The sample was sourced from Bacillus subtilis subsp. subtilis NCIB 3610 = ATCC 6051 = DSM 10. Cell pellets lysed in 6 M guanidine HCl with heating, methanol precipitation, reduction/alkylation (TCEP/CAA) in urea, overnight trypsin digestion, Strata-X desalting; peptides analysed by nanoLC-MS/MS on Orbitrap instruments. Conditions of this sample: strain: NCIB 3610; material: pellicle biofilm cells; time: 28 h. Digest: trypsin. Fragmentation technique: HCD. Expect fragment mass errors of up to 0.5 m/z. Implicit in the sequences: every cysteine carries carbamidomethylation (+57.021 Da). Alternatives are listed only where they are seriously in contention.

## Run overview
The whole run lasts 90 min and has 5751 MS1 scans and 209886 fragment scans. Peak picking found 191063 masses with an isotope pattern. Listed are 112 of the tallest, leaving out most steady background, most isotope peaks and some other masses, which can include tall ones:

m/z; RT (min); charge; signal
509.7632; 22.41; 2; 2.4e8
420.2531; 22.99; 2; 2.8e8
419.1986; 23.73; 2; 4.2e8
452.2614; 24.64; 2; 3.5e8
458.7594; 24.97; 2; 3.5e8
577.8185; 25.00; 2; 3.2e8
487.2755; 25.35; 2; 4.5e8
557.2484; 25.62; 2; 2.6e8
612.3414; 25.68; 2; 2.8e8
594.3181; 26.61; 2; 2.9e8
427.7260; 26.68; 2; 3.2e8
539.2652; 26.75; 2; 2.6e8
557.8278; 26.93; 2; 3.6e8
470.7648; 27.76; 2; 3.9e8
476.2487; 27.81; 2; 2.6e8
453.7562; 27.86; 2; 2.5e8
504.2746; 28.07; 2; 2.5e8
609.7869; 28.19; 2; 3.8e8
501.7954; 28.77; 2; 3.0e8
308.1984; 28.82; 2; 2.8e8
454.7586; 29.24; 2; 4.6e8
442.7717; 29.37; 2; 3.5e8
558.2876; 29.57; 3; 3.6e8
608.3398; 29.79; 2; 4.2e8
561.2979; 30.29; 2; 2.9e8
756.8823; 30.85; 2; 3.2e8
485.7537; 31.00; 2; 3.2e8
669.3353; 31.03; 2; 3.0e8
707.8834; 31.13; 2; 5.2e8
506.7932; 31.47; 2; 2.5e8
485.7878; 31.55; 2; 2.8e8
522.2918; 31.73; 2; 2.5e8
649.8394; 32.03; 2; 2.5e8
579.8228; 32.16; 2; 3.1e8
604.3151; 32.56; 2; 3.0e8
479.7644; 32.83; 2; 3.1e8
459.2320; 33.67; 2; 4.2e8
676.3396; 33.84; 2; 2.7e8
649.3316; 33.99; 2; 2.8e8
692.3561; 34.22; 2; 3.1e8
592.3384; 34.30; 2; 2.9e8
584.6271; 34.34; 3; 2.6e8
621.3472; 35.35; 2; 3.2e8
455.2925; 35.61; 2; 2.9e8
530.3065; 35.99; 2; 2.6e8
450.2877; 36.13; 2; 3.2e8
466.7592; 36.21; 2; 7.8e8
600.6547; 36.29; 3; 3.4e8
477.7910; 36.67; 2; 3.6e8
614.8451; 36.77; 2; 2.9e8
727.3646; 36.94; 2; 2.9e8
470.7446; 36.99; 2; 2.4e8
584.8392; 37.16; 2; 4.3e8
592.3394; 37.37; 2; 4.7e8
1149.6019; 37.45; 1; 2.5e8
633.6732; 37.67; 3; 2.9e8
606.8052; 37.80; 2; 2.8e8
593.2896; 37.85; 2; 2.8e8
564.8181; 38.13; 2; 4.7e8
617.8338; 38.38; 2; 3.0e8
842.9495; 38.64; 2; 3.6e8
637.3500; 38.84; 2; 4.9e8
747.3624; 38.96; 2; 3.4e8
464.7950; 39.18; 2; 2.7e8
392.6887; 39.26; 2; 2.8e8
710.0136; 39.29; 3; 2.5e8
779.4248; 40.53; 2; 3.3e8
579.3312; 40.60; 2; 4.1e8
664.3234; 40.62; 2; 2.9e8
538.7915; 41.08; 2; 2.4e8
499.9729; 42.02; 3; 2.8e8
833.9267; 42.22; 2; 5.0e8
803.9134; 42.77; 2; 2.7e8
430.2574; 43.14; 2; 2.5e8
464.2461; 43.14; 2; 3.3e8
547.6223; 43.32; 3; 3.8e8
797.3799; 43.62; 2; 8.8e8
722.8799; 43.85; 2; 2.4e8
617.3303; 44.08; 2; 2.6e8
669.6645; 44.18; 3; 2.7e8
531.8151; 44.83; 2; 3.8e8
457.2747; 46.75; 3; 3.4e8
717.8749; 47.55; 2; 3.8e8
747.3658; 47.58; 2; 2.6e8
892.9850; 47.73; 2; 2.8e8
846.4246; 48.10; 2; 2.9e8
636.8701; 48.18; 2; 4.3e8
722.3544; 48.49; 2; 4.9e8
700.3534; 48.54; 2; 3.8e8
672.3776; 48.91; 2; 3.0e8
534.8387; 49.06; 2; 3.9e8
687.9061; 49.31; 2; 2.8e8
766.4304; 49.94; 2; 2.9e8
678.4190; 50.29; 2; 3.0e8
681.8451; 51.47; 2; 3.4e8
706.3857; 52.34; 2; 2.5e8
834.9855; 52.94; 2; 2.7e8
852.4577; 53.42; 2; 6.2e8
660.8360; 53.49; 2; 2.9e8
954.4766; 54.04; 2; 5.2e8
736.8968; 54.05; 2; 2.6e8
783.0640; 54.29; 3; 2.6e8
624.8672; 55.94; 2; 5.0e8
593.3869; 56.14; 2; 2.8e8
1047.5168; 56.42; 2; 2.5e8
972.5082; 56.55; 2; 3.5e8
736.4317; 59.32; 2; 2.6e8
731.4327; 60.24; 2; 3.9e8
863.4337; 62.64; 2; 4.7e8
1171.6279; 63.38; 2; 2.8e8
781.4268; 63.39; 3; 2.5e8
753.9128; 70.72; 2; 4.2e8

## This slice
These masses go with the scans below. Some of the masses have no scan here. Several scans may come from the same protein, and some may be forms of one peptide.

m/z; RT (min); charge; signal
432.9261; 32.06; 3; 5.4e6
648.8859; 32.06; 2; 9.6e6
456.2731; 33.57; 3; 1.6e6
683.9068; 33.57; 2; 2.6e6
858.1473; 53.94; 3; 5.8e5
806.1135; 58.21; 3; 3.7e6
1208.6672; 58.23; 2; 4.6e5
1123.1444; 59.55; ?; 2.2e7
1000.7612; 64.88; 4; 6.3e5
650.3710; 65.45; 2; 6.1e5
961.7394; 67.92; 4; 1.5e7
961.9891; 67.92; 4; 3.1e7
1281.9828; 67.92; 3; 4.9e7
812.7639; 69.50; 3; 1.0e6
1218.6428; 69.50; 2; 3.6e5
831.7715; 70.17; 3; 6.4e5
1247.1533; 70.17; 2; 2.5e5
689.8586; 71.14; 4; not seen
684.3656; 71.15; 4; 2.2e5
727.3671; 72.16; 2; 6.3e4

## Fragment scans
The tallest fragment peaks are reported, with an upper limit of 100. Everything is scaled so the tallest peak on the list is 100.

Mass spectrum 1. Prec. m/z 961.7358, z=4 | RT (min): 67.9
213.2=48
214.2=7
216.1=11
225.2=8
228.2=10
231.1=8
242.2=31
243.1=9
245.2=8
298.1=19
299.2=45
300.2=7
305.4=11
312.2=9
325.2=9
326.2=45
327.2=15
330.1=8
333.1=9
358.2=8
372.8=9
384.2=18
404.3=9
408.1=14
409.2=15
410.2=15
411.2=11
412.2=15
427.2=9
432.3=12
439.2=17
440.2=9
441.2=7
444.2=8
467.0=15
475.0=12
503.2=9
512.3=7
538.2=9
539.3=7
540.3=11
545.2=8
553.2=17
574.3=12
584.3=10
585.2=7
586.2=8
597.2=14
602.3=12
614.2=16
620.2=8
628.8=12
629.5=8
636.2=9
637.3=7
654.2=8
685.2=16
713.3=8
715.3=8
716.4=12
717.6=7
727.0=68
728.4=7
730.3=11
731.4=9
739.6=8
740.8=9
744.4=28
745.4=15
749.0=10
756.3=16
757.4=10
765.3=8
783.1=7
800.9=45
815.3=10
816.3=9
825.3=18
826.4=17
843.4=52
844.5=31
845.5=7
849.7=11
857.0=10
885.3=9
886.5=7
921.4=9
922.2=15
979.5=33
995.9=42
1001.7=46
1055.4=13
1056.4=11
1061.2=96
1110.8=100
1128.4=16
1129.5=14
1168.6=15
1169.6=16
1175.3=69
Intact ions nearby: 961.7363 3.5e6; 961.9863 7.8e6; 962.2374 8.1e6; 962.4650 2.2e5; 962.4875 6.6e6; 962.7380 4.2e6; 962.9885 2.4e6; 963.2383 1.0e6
Rank 1: IQGIGAGFVPDILNTEVYDEIFPVKNEEAFEYAR
Match probability: 99%
Identified fragments:
- 225.2: b2-17
- 242.2: b2
- 299.2: b3
- 409.2: y3
- 412.2: b4
- 512.3: a6
- 538.2: y4
- 540.3: b6
- 597.2: b7
- 685.2: y5
- 727.0: y12^2
- 744.4: b8
- 745.4: b8 iso1
- 756.3: y6
- 757.4: y6 iso1
- 825.3: b9-18
- 843.4: b9
- 844.5: b9 iso1
- 885.3: y7
- 1055.4: b11
- 1128.4: y9
- 1129.5: y9 iso1
- 1168.6: b12

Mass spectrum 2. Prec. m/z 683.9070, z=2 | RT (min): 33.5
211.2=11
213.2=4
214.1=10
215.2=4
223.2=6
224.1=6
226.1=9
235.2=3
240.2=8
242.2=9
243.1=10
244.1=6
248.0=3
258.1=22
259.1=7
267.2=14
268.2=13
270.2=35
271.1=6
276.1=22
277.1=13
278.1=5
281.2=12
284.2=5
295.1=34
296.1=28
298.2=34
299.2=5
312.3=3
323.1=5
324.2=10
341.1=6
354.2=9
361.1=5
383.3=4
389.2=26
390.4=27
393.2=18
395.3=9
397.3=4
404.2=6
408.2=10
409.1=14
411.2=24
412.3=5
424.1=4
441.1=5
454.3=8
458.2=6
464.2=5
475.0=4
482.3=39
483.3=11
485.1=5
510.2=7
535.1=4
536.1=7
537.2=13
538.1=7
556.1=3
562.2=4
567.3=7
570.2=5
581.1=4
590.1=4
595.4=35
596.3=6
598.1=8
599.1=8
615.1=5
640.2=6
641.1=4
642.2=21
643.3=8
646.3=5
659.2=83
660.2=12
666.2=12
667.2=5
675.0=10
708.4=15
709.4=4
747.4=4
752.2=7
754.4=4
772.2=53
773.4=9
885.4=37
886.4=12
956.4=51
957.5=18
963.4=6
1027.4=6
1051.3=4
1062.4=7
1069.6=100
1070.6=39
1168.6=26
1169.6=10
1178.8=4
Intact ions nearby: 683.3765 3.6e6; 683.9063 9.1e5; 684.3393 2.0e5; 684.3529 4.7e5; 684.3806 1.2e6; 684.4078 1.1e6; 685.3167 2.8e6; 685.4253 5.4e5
Rank 1: K[Butyryl]VLAIIPSNGER
Match probability: 90%
Identified fragments:
- 270.2: a2
- 281.2: b2-17
- 298.2: b2
- 361.1: y3
- 383.3: a3
- 393.2: b3-18
- 411.2: b3
- 412.3: b3 iso1
- 454.3: a4
- 464.2: b4-18
- 482.3: b4
- 483.3: b4 iso1
- 562.2: y5
- 567.3: a5
- 595.4: b5
- 596.3: b5 iso1
- 642.2: y6-17
- 643.3: y6-17 iso1
- 659.2: y6
- 660.2: y6 iso1
- 675.0: parent-18^2
- 708.4: b6
- 709.4: b6 iso1
- 754.4: y7-18
- 772.2: y7
- 773.4: y7 iso1
- 885.4: y8
- 886.4: y8 iso1
- 956.4: y9
- 957.5: y9 iso1
- 1069.6: y10
- 1070.6: y10 iso1
- 1168.6: y11
- 1169.6: y11 iso1

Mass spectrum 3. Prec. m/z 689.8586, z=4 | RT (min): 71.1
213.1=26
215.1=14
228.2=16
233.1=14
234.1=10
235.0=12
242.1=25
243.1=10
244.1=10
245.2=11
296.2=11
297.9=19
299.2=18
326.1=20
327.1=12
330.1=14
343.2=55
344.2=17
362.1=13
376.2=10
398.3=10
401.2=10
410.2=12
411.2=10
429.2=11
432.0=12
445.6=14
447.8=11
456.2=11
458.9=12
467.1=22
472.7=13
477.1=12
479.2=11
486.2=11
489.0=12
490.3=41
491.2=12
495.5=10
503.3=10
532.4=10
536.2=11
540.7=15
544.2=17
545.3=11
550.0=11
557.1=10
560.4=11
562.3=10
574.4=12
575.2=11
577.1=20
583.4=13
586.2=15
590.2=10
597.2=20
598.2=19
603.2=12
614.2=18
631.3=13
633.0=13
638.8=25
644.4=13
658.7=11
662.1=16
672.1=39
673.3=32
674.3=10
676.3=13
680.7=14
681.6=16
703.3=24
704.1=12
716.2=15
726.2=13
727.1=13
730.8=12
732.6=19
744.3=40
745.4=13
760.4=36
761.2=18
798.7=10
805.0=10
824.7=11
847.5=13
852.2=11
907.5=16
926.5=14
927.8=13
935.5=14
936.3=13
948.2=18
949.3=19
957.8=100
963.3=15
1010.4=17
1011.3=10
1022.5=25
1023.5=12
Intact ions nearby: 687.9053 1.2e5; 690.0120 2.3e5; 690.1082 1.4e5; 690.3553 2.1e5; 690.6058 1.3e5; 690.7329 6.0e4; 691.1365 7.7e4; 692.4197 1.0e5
Against scan 1, this peptide measures about 1087.51 Da lighter. The peaks in common include scan 1's b2, b3, b7 and b8.
Rank 1: IQGIGAGFVPDILNTEVYDEIFPVK plus a sodium ion in place of a proton (+21.982 Da), site not determined
Match probability: 90%
Identified fragments:
- 242.1: b2
- 299.2: b3
- 343.2: y3
- 490.3: y4
- 491.2: y4 iso1
- 597.2: b7
- 744.3: b8
- 745.4: b8 iso1
- 824.7: b16^2
- 847.5: y7
- 957.8: y16^2
- 1010.4: y8
- 1011.3: y8 iso1

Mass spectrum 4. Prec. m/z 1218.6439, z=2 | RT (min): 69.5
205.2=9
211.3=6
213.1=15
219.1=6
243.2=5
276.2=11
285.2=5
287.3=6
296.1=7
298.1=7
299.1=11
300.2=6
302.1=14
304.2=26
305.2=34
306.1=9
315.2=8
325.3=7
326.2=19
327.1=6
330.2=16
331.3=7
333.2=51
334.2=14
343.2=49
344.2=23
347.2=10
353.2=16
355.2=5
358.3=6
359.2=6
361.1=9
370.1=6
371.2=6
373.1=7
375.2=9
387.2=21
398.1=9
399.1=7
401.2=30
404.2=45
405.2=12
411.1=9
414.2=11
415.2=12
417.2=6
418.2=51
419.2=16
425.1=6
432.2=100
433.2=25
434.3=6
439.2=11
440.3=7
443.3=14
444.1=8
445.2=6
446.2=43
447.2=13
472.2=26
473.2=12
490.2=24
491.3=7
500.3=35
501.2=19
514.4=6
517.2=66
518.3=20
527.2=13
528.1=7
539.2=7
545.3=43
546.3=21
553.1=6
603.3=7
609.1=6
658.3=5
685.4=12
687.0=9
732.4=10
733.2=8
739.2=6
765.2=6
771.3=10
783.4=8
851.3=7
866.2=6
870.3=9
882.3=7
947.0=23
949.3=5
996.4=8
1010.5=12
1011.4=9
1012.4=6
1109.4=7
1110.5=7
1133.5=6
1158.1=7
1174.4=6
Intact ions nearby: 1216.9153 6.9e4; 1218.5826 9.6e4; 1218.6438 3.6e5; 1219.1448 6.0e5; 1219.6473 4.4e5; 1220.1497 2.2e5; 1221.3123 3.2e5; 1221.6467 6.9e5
Relative to scan 3, this peptide measures about 320.13 Da lighter. The peaks in common include scan 3's y3, y4 and y8.
Rank 1: IGAGFVPDILNTEVYDEIFPVK
Match probability: 90%
Identified fragments:
- 299.1: b4
- 326.2: y3-17
- 343.2: y3
- 418.2: a5
- 446.2: b5
- 447.2: b5 iso1
- 472.2: y4-18
- 490.2: y4
- 491.3: y4 iso1
- 517.2: a6
- 527.2: b6-18
- 545.3: b6
- 546.3: b6 iso1
- 603.3: y5
- 732.4: y6
- 739.2: b8-18
- 870.3: b9
- 1010.5: y8
- 1011.4: y8 iso1
- 1109.4: y9
- 1133.5: y20^2

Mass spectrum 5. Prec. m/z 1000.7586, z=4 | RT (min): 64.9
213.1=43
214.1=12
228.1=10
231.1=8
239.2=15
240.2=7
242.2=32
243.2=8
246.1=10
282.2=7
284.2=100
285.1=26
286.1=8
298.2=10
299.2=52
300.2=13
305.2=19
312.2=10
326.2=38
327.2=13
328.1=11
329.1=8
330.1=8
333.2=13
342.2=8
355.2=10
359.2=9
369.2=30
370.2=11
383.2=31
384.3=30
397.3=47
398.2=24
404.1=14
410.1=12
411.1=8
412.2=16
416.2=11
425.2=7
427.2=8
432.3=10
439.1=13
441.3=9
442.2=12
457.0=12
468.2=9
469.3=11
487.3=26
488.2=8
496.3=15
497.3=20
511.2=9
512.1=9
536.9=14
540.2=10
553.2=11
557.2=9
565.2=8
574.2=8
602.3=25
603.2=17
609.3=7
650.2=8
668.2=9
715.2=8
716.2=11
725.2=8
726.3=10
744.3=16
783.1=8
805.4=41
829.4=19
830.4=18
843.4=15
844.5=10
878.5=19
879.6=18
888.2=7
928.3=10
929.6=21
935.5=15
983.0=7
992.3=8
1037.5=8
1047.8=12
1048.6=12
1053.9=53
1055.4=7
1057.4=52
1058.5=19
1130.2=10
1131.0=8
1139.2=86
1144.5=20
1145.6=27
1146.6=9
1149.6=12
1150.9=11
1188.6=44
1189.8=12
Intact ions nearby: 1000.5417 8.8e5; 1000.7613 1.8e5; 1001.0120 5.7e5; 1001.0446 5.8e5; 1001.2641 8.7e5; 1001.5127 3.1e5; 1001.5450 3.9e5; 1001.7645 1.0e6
Against scan 1, this peptide measures about 156.09 Da heavier. Shared peaks include scan 1's b2, b3, b4, b6, b8, b9 and b11. Shifted by that mass: scan 1's y3 to 565.2 (y4 here).
Rank 1: IQGIGAGFVPDILNTEVYDEIFPVKNEEAFEYARR
Match probability: 90%
Identified fragments:
- 242.2: b2
- 282.2: b3-17
- 299.2: b3
- 412.2: b4
- 457.0: y7^2
- 469.3: b5
- 540.2: b6
- 565.2: y4
- 726.3: b8-18
- 744.3: b8
- 843.4: b9
- 844.5: b9 iso1
- 1037.5: b11-18
- 1055.4: b11
- 1057.4: y17^2

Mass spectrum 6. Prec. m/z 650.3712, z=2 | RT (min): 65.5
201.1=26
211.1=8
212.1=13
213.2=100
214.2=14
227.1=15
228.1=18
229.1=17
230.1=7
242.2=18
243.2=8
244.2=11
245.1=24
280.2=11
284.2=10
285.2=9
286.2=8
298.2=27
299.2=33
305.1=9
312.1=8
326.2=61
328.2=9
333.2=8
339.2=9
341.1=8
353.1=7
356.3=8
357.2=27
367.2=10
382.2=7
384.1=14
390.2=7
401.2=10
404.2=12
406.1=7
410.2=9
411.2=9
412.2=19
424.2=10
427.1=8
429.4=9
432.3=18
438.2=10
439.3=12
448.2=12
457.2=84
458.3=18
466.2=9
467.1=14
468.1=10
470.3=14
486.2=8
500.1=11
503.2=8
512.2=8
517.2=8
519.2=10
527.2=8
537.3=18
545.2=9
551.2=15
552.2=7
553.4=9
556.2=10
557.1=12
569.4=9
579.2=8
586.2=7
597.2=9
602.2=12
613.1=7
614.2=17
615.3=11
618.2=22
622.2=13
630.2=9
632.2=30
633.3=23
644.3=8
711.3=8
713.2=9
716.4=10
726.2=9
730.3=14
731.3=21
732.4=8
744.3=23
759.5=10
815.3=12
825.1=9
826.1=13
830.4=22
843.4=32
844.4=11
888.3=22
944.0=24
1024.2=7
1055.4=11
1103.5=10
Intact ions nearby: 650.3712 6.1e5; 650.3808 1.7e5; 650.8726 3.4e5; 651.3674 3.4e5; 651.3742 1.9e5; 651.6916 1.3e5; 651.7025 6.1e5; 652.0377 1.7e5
Against scan 1, this peptide measures about 2544.19 Da lighter. Shared peaks include scan 1's b2, b3, b4, b7, b8 and b9.
Rank 1: IQGIGAGFVPDIL
Match probability: 99%
Identified fragments:
- 242.2: b2
- 245.1: y2
- 299.2: b3
- 412.2: b4
- 457.2: y4
- 458.3: y4 iso1
- 512.2: a6
- 556.2: y5
- 579.2: b7-18
- 597.2: b7
- 744.3: b8
- 843.4: b9
- 844.4: b9 iso1

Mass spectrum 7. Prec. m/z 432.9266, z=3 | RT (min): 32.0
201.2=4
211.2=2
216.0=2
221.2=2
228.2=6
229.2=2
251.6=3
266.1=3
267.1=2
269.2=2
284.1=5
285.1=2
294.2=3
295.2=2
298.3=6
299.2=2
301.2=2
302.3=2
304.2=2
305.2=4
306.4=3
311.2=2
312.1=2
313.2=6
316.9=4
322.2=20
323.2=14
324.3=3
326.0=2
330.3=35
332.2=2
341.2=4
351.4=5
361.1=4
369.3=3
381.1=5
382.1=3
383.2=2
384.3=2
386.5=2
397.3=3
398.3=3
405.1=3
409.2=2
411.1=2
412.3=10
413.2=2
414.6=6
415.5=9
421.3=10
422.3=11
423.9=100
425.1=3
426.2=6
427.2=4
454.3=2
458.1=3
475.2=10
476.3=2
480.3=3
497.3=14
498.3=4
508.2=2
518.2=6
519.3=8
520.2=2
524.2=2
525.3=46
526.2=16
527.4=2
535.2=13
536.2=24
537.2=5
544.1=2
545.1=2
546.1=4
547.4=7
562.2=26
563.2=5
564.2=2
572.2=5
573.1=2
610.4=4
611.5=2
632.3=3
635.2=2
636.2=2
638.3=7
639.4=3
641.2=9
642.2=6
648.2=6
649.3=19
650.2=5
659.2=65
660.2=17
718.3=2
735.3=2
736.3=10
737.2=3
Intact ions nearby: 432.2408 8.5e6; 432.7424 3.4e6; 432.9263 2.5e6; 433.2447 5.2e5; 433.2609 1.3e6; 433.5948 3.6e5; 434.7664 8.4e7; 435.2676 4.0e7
Against scan 2, the neutral mass is about 70.04 Da lighter. The peaks in common include scan 2's y3, y5 and y6. Moved by the same mass: that scan's b3 to 341.2, b4 to 412.3, b5 to 525.3, b6 to 638.3.
Rank 1: KVLAIIPSNGER
Match probability: 99%
Identified fragments:
- 330.3: y6^2
- 341.2: b3
- 361.1: y3
- 412.3: b4
- 413.2: b4 iso1
- 475.2: y4
- 476.3: y4 iso1
- 497.3: b10^2 or a5
- 525.3: b5
- 526.2: b5 iso1
- 535.2: y10^2
- 562.2: y5
- 563.2: y5 iso1
- 638.3: b6
- 639.4: b6 iso1
- 659.2: y6
- 660.2: y6 iso1

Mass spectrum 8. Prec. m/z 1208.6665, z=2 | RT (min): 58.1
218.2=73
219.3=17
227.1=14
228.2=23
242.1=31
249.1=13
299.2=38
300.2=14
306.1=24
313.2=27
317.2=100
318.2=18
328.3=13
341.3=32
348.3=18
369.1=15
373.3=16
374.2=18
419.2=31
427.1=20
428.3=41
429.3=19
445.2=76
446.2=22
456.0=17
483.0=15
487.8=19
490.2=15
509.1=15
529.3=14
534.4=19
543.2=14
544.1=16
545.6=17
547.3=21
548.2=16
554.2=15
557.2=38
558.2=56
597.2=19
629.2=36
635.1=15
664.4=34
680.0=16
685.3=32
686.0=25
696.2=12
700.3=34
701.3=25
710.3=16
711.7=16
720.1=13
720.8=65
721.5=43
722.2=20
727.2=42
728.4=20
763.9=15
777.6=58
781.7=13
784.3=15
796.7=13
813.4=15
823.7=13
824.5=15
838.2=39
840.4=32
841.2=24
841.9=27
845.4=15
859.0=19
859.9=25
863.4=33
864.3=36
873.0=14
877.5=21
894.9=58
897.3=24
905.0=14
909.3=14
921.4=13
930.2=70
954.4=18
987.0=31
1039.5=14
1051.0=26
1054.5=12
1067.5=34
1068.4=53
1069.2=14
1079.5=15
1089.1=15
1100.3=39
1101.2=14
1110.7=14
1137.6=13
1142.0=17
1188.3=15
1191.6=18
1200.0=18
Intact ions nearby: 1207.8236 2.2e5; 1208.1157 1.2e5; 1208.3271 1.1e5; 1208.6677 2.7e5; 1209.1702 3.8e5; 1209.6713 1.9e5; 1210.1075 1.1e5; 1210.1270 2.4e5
Rank 1: AAREEGILGGISSGAAIYAALQVAK
Match probability: 99%
Identified fragments:
- 218.2: y2
- 299.2: b3
- 317.2: y3
- 427.1: y4-18
- 428.3: b4
- 445.2: y4
- 446.2: y4 iso1
- 557.2: b5
- 558.2: y5
- 597.2: b6-17
- 629.2: y6
- 685.3: b15^2
- 700.3: y7
- 710.3: b7-17
- 720.8: b16^2
- 727.2: b7
- 840.4: b8
- 845.4: y8-18 or y18^2
- 863.4: y8
- 897.3: b9
- 954.4: b10
- 1039.5: a11
- 1067.5: b11
- 1137.6: y23^2 or b12-17

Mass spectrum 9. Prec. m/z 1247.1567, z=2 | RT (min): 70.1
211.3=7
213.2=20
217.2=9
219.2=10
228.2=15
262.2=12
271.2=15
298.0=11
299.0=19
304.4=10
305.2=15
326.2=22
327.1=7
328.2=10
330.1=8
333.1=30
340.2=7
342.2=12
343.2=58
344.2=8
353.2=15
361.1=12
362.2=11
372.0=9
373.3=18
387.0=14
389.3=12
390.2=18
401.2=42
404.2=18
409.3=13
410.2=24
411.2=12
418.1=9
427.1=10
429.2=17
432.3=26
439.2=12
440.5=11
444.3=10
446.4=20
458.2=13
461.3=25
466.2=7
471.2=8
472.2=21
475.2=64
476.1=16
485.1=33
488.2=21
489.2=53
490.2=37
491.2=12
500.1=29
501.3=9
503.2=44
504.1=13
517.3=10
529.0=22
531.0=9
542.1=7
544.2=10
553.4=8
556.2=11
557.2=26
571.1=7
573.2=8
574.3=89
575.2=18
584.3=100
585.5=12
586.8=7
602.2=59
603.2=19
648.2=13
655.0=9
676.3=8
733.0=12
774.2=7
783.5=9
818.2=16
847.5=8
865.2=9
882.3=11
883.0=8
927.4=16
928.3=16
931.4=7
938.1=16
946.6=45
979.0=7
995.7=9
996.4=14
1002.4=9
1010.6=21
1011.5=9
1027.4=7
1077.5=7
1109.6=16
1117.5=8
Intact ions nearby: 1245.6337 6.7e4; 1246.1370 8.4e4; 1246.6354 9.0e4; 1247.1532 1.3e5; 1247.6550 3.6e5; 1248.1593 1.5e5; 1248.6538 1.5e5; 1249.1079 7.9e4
Relative to scan 4, this peptide measures about 57.03 Da heavier. Shared peaks include scan 4's y3 and y9. Shifted by that mass: scan 4's b5 to 503.2 (b6 here), b6 to 602.2 (b7 here), b9 to 927.4 (b10 here).
Rank 1: GIGAGFVPDILNTEVYDEIFPVK
Match probability: 98%
Identified fragments:
- 228.2: b3 or y2-18
- 299.0: b4
- 326.2: y3-17
- 328.2: a5
- 343.2: y3
- 475.2: a6
- 485.1: b6-18
- 503.2: b6
- 504.1: b6 iso1
- 574.3: a7
- 584.3: b7-18
- 602.2: b7
- 603.2: b7 iso1
- 847.5: y7
- 927.4: b10
- 946.6: y16^2
- 1109.6: y9

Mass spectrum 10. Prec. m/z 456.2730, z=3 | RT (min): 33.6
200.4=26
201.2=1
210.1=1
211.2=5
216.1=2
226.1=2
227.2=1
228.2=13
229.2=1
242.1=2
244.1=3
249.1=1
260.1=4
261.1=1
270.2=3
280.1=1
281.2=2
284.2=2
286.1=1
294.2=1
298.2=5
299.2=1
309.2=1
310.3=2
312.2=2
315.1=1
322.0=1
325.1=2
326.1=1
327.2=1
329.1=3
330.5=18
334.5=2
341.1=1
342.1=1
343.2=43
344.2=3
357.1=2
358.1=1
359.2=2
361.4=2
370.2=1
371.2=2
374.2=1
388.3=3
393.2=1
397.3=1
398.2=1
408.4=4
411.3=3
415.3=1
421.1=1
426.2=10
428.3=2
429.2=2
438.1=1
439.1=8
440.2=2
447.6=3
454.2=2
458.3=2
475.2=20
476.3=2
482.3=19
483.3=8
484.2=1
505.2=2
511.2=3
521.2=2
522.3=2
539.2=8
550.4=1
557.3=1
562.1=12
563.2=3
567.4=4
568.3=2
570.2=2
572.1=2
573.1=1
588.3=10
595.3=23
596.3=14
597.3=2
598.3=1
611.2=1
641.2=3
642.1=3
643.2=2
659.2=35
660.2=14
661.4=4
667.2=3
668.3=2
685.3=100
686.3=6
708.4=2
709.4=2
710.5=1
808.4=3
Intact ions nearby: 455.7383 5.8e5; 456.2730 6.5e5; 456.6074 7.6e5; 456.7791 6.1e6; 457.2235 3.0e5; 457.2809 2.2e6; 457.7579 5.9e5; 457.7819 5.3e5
Rank 1: no reliable match

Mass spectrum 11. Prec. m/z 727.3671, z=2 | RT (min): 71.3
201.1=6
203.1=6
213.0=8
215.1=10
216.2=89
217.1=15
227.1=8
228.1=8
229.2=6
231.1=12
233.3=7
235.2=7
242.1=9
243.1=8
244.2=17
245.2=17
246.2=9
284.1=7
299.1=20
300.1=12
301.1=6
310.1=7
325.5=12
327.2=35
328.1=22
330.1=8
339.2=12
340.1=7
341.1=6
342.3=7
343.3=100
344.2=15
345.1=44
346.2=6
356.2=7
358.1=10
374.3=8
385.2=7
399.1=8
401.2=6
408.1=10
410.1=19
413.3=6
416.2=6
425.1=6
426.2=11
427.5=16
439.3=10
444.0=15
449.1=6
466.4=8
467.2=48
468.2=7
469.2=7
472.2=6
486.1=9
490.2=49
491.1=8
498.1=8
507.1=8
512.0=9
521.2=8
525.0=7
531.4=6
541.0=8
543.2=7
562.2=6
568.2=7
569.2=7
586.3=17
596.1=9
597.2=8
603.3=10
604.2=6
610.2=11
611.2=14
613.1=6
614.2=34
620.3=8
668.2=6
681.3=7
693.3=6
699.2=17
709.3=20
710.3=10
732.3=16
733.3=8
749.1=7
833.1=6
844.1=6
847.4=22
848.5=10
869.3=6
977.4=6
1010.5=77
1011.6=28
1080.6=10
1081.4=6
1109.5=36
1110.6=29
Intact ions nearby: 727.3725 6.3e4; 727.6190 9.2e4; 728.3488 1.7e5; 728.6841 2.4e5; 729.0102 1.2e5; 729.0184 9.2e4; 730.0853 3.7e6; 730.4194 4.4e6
Compared with scan 4, this peptide measures about 982.55 Da lighter. Recurring here: that scan's y3, y4, y5, y6, y8 and y9.
Rank 1: NTEVYDEIFPVK
Match probability: 99%
Identified fragments:
- 216.2: b2
- 228.1: y2-18
- 327.2: b3-18
- 343.3: y3
- 345.1: b3
- 416.2: a4
- 426.2: b4-18
- 444.0: b4
- 472.2: y4-18
- 490.2: y4
- 491.1: y4 iso1
- 586.3: y5-17
- 603.3: y5
- 732.3: y6
- 733.3: y6 iso1
- 847.4: y7
- 848.5: y7 iso1
- 1010.5: y8
- 1011.6: y8 iso1
- 1109.5: y9
- 1110.6: y9 iso1

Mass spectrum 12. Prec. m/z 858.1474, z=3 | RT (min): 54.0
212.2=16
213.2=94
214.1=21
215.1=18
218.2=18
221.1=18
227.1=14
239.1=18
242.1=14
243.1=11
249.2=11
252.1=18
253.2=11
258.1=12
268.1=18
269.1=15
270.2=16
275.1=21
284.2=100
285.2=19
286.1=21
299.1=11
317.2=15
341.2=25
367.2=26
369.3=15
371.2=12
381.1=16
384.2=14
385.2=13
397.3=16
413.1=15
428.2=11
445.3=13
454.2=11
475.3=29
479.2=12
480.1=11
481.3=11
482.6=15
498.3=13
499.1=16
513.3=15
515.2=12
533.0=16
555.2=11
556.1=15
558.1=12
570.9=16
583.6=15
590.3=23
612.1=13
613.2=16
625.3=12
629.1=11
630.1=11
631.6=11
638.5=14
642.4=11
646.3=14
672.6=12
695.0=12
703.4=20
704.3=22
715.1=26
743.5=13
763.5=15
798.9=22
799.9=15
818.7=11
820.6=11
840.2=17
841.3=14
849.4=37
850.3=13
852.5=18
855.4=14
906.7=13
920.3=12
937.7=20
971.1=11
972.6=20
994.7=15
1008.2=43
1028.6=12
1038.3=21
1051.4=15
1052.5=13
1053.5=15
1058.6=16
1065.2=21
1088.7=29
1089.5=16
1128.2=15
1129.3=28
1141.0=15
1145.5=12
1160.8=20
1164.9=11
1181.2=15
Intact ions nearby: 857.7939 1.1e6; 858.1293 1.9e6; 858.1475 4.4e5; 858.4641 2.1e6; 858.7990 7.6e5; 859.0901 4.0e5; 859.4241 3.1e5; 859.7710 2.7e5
Compared with scan 8, this peptide measures about 156.10 Da heavier. Recurring here: that scan's y2, y3 and y4. Shifted by that mass, divided by the ion's charge: that scan's b9 to 1053.5 (b10 here), b15^2 to 763.5 (b16^2 here), b16^2 to 798.9 (b17^2 here).
Rank 1: RAAREEGILGGISSGAAIYAALQVAK
Match probability: 99%
Identified fragments:
- 218.2: y2
- 299.1: b3
- 317.2: y3
- 445.3: y4
- 763.5: b16^2
- 798.9: b17^2
- 972.6: b20^2
- 1008.2: b21^2
- 1053.5: b10

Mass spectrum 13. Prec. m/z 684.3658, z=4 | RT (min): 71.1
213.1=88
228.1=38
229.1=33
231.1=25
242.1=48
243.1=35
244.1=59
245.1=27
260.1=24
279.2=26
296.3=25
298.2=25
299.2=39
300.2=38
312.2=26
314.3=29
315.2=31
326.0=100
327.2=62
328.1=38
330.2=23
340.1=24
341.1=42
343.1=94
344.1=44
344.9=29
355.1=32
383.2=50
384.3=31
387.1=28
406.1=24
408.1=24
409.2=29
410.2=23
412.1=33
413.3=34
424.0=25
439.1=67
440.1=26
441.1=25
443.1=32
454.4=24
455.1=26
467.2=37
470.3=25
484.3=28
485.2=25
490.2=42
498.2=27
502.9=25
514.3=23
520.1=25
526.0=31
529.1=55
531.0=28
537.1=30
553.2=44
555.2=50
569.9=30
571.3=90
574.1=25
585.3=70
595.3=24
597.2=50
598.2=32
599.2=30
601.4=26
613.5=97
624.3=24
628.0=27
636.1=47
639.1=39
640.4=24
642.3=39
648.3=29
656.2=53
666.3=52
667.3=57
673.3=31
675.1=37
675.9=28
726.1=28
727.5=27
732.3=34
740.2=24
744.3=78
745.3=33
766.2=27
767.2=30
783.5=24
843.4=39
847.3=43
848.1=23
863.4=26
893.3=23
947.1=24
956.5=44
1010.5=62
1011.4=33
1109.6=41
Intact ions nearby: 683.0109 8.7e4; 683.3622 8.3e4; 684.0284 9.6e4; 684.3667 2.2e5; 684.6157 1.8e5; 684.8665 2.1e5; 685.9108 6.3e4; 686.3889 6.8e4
Against scan 3, the neutral mass is about 21.97 Da lighter. The peaks in common include scan 3's b2, b7, b8, y3, y4, y7 and y8.
Rank 1: IQGIGAGFVPDILNTEVYDEIFPVK
Match probability: 99%
Identified fragments:
- 228.1: y2-18
- 242.1: b2
- 343.1: y3
- 412.1: b4
- 490.2: y4
- 585.3: y5-18 or b12^2
- 597.2: b7
- 727.5: y12^2
- 732.3: y6
- 744.3: b8
- 745.3: b8 iso1
- 843.4: b9
- 847.3: y7
- 863.4: b17^2
- 1010.5: y8
- 1011.4: y8 iso1
- 1109.6: y9

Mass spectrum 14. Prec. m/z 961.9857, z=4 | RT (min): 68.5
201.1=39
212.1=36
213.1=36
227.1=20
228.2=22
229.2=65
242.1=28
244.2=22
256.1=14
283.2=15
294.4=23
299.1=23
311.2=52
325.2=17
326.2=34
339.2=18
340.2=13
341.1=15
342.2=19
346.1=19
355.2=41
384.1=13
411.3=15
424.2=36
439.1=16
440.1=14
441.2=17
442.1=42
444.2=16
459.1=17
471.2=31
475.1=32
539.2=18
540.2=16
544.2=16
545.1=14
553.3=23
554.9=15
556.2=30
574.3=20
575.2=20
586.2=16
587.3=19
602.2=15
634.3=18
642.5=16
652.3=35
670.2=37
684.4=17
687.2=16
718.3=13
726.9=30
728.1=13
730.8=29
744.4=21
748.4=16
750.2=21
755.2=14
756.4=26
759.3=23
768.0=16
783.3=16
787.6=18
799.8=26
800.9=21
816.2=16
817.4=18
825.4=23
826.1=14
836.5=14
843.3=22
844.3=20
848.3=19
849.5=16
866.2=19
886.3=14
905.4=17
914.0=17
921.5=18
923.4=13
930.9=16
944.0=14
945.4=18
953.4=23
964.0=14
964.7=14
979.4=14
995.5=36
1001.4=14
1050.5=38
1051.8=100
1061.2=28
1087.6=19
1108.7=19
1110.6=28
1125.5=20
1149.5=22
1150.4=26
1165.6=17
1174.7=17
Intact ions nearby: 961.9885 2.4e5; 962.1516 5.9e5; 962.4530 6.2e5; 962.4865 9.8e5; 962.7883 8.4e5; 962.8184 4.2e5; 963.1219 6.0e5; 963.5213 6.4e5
Rank 1: IQGIGAGFVPDILNTEVYDEIFPVKNEEAFEYAR[Deamidated]
Match probability: 35%
Other possibilities: none of these (65%)
Identified fragments:
- 229.2: y2-18
- 242.1: b2
- 299.1: b3
- 539.2: y4
- 744.4: b8
- 886.3: y7
- 1061.2: y17^2
- 1110.6: y18^2

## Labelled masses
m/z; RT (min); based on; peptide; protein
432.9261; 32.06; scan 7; KVLAIIPSNGER; cysK
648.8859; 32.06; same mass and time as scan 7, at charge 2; KVLAIIPSNGER; cysK
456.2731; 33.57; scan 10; unknown; -
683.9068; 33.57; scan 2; K[Butyryl]VLAIIPSNGER; cysK
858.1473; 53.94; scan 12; RAAREEGILGGISSGAAIYAALQVAK; cysK
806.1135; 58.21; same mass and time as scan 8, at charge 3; AAREEGILGGISSGAAIYAALQVAK; cysK
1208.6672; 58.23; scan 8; AAREEGILGGISSGAAIYAALQVAK; cysK
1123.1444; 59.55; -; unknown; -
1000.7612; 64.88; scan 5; IQGIGAGFVPDILNTEVYDEIFPVKNEEAFEYARR; cysK
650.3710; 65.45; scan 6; IQGIGAGFVPDIL; cysK
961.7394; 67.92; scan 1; IQGIGAGFVPDILNTEVYDEIFPVKNEEAFEYAR; cysK
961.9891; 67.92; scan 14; IQGIGAGFVPDILNTEVYDEIFPVKNEEAFEYAR[Deamidated] (only a guess); cysK, if the peptide is right
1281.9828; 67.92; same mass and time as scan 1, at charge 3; IQGIGAGFVPDILNTEVYDEIFPVKNEEAFEYAR; cysK
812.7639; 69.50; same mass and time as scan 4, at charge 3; IGAGFVPDILNTEVYDEIFPVK; cysK
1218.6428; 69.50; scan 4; IGAGFVPDILNTEVYDEIFPVK; cysK
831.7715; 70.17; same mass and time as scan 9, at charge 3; GIGAGFVPDILNTEVYDEIFPVK; cysK
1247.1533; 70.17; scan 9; GIGAGFVPDILNTEVYDEIFPVK; cysK
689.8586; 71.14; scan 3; IQGIGAGFVPDILNTEVYDEIFPVK with a sodium ion in place of a proton (+21.982 Da); the site is not settled; cysK
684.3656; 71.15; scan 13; IQGIGAGFVPDILNTEVYDEIFPVK; cysK
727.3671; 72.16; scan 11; NTEVYDEIFPVK; cysK

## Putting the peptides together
- Scans 1, 2, 3, 4, 5, 6, 7, 8, 9, 11, 12 and 13: 10 peptides of Cysteine synthase (cysK, P37887). These scans cover residues 221-280 and 287-298 of its 308 residues. Scan 14 may belong here too.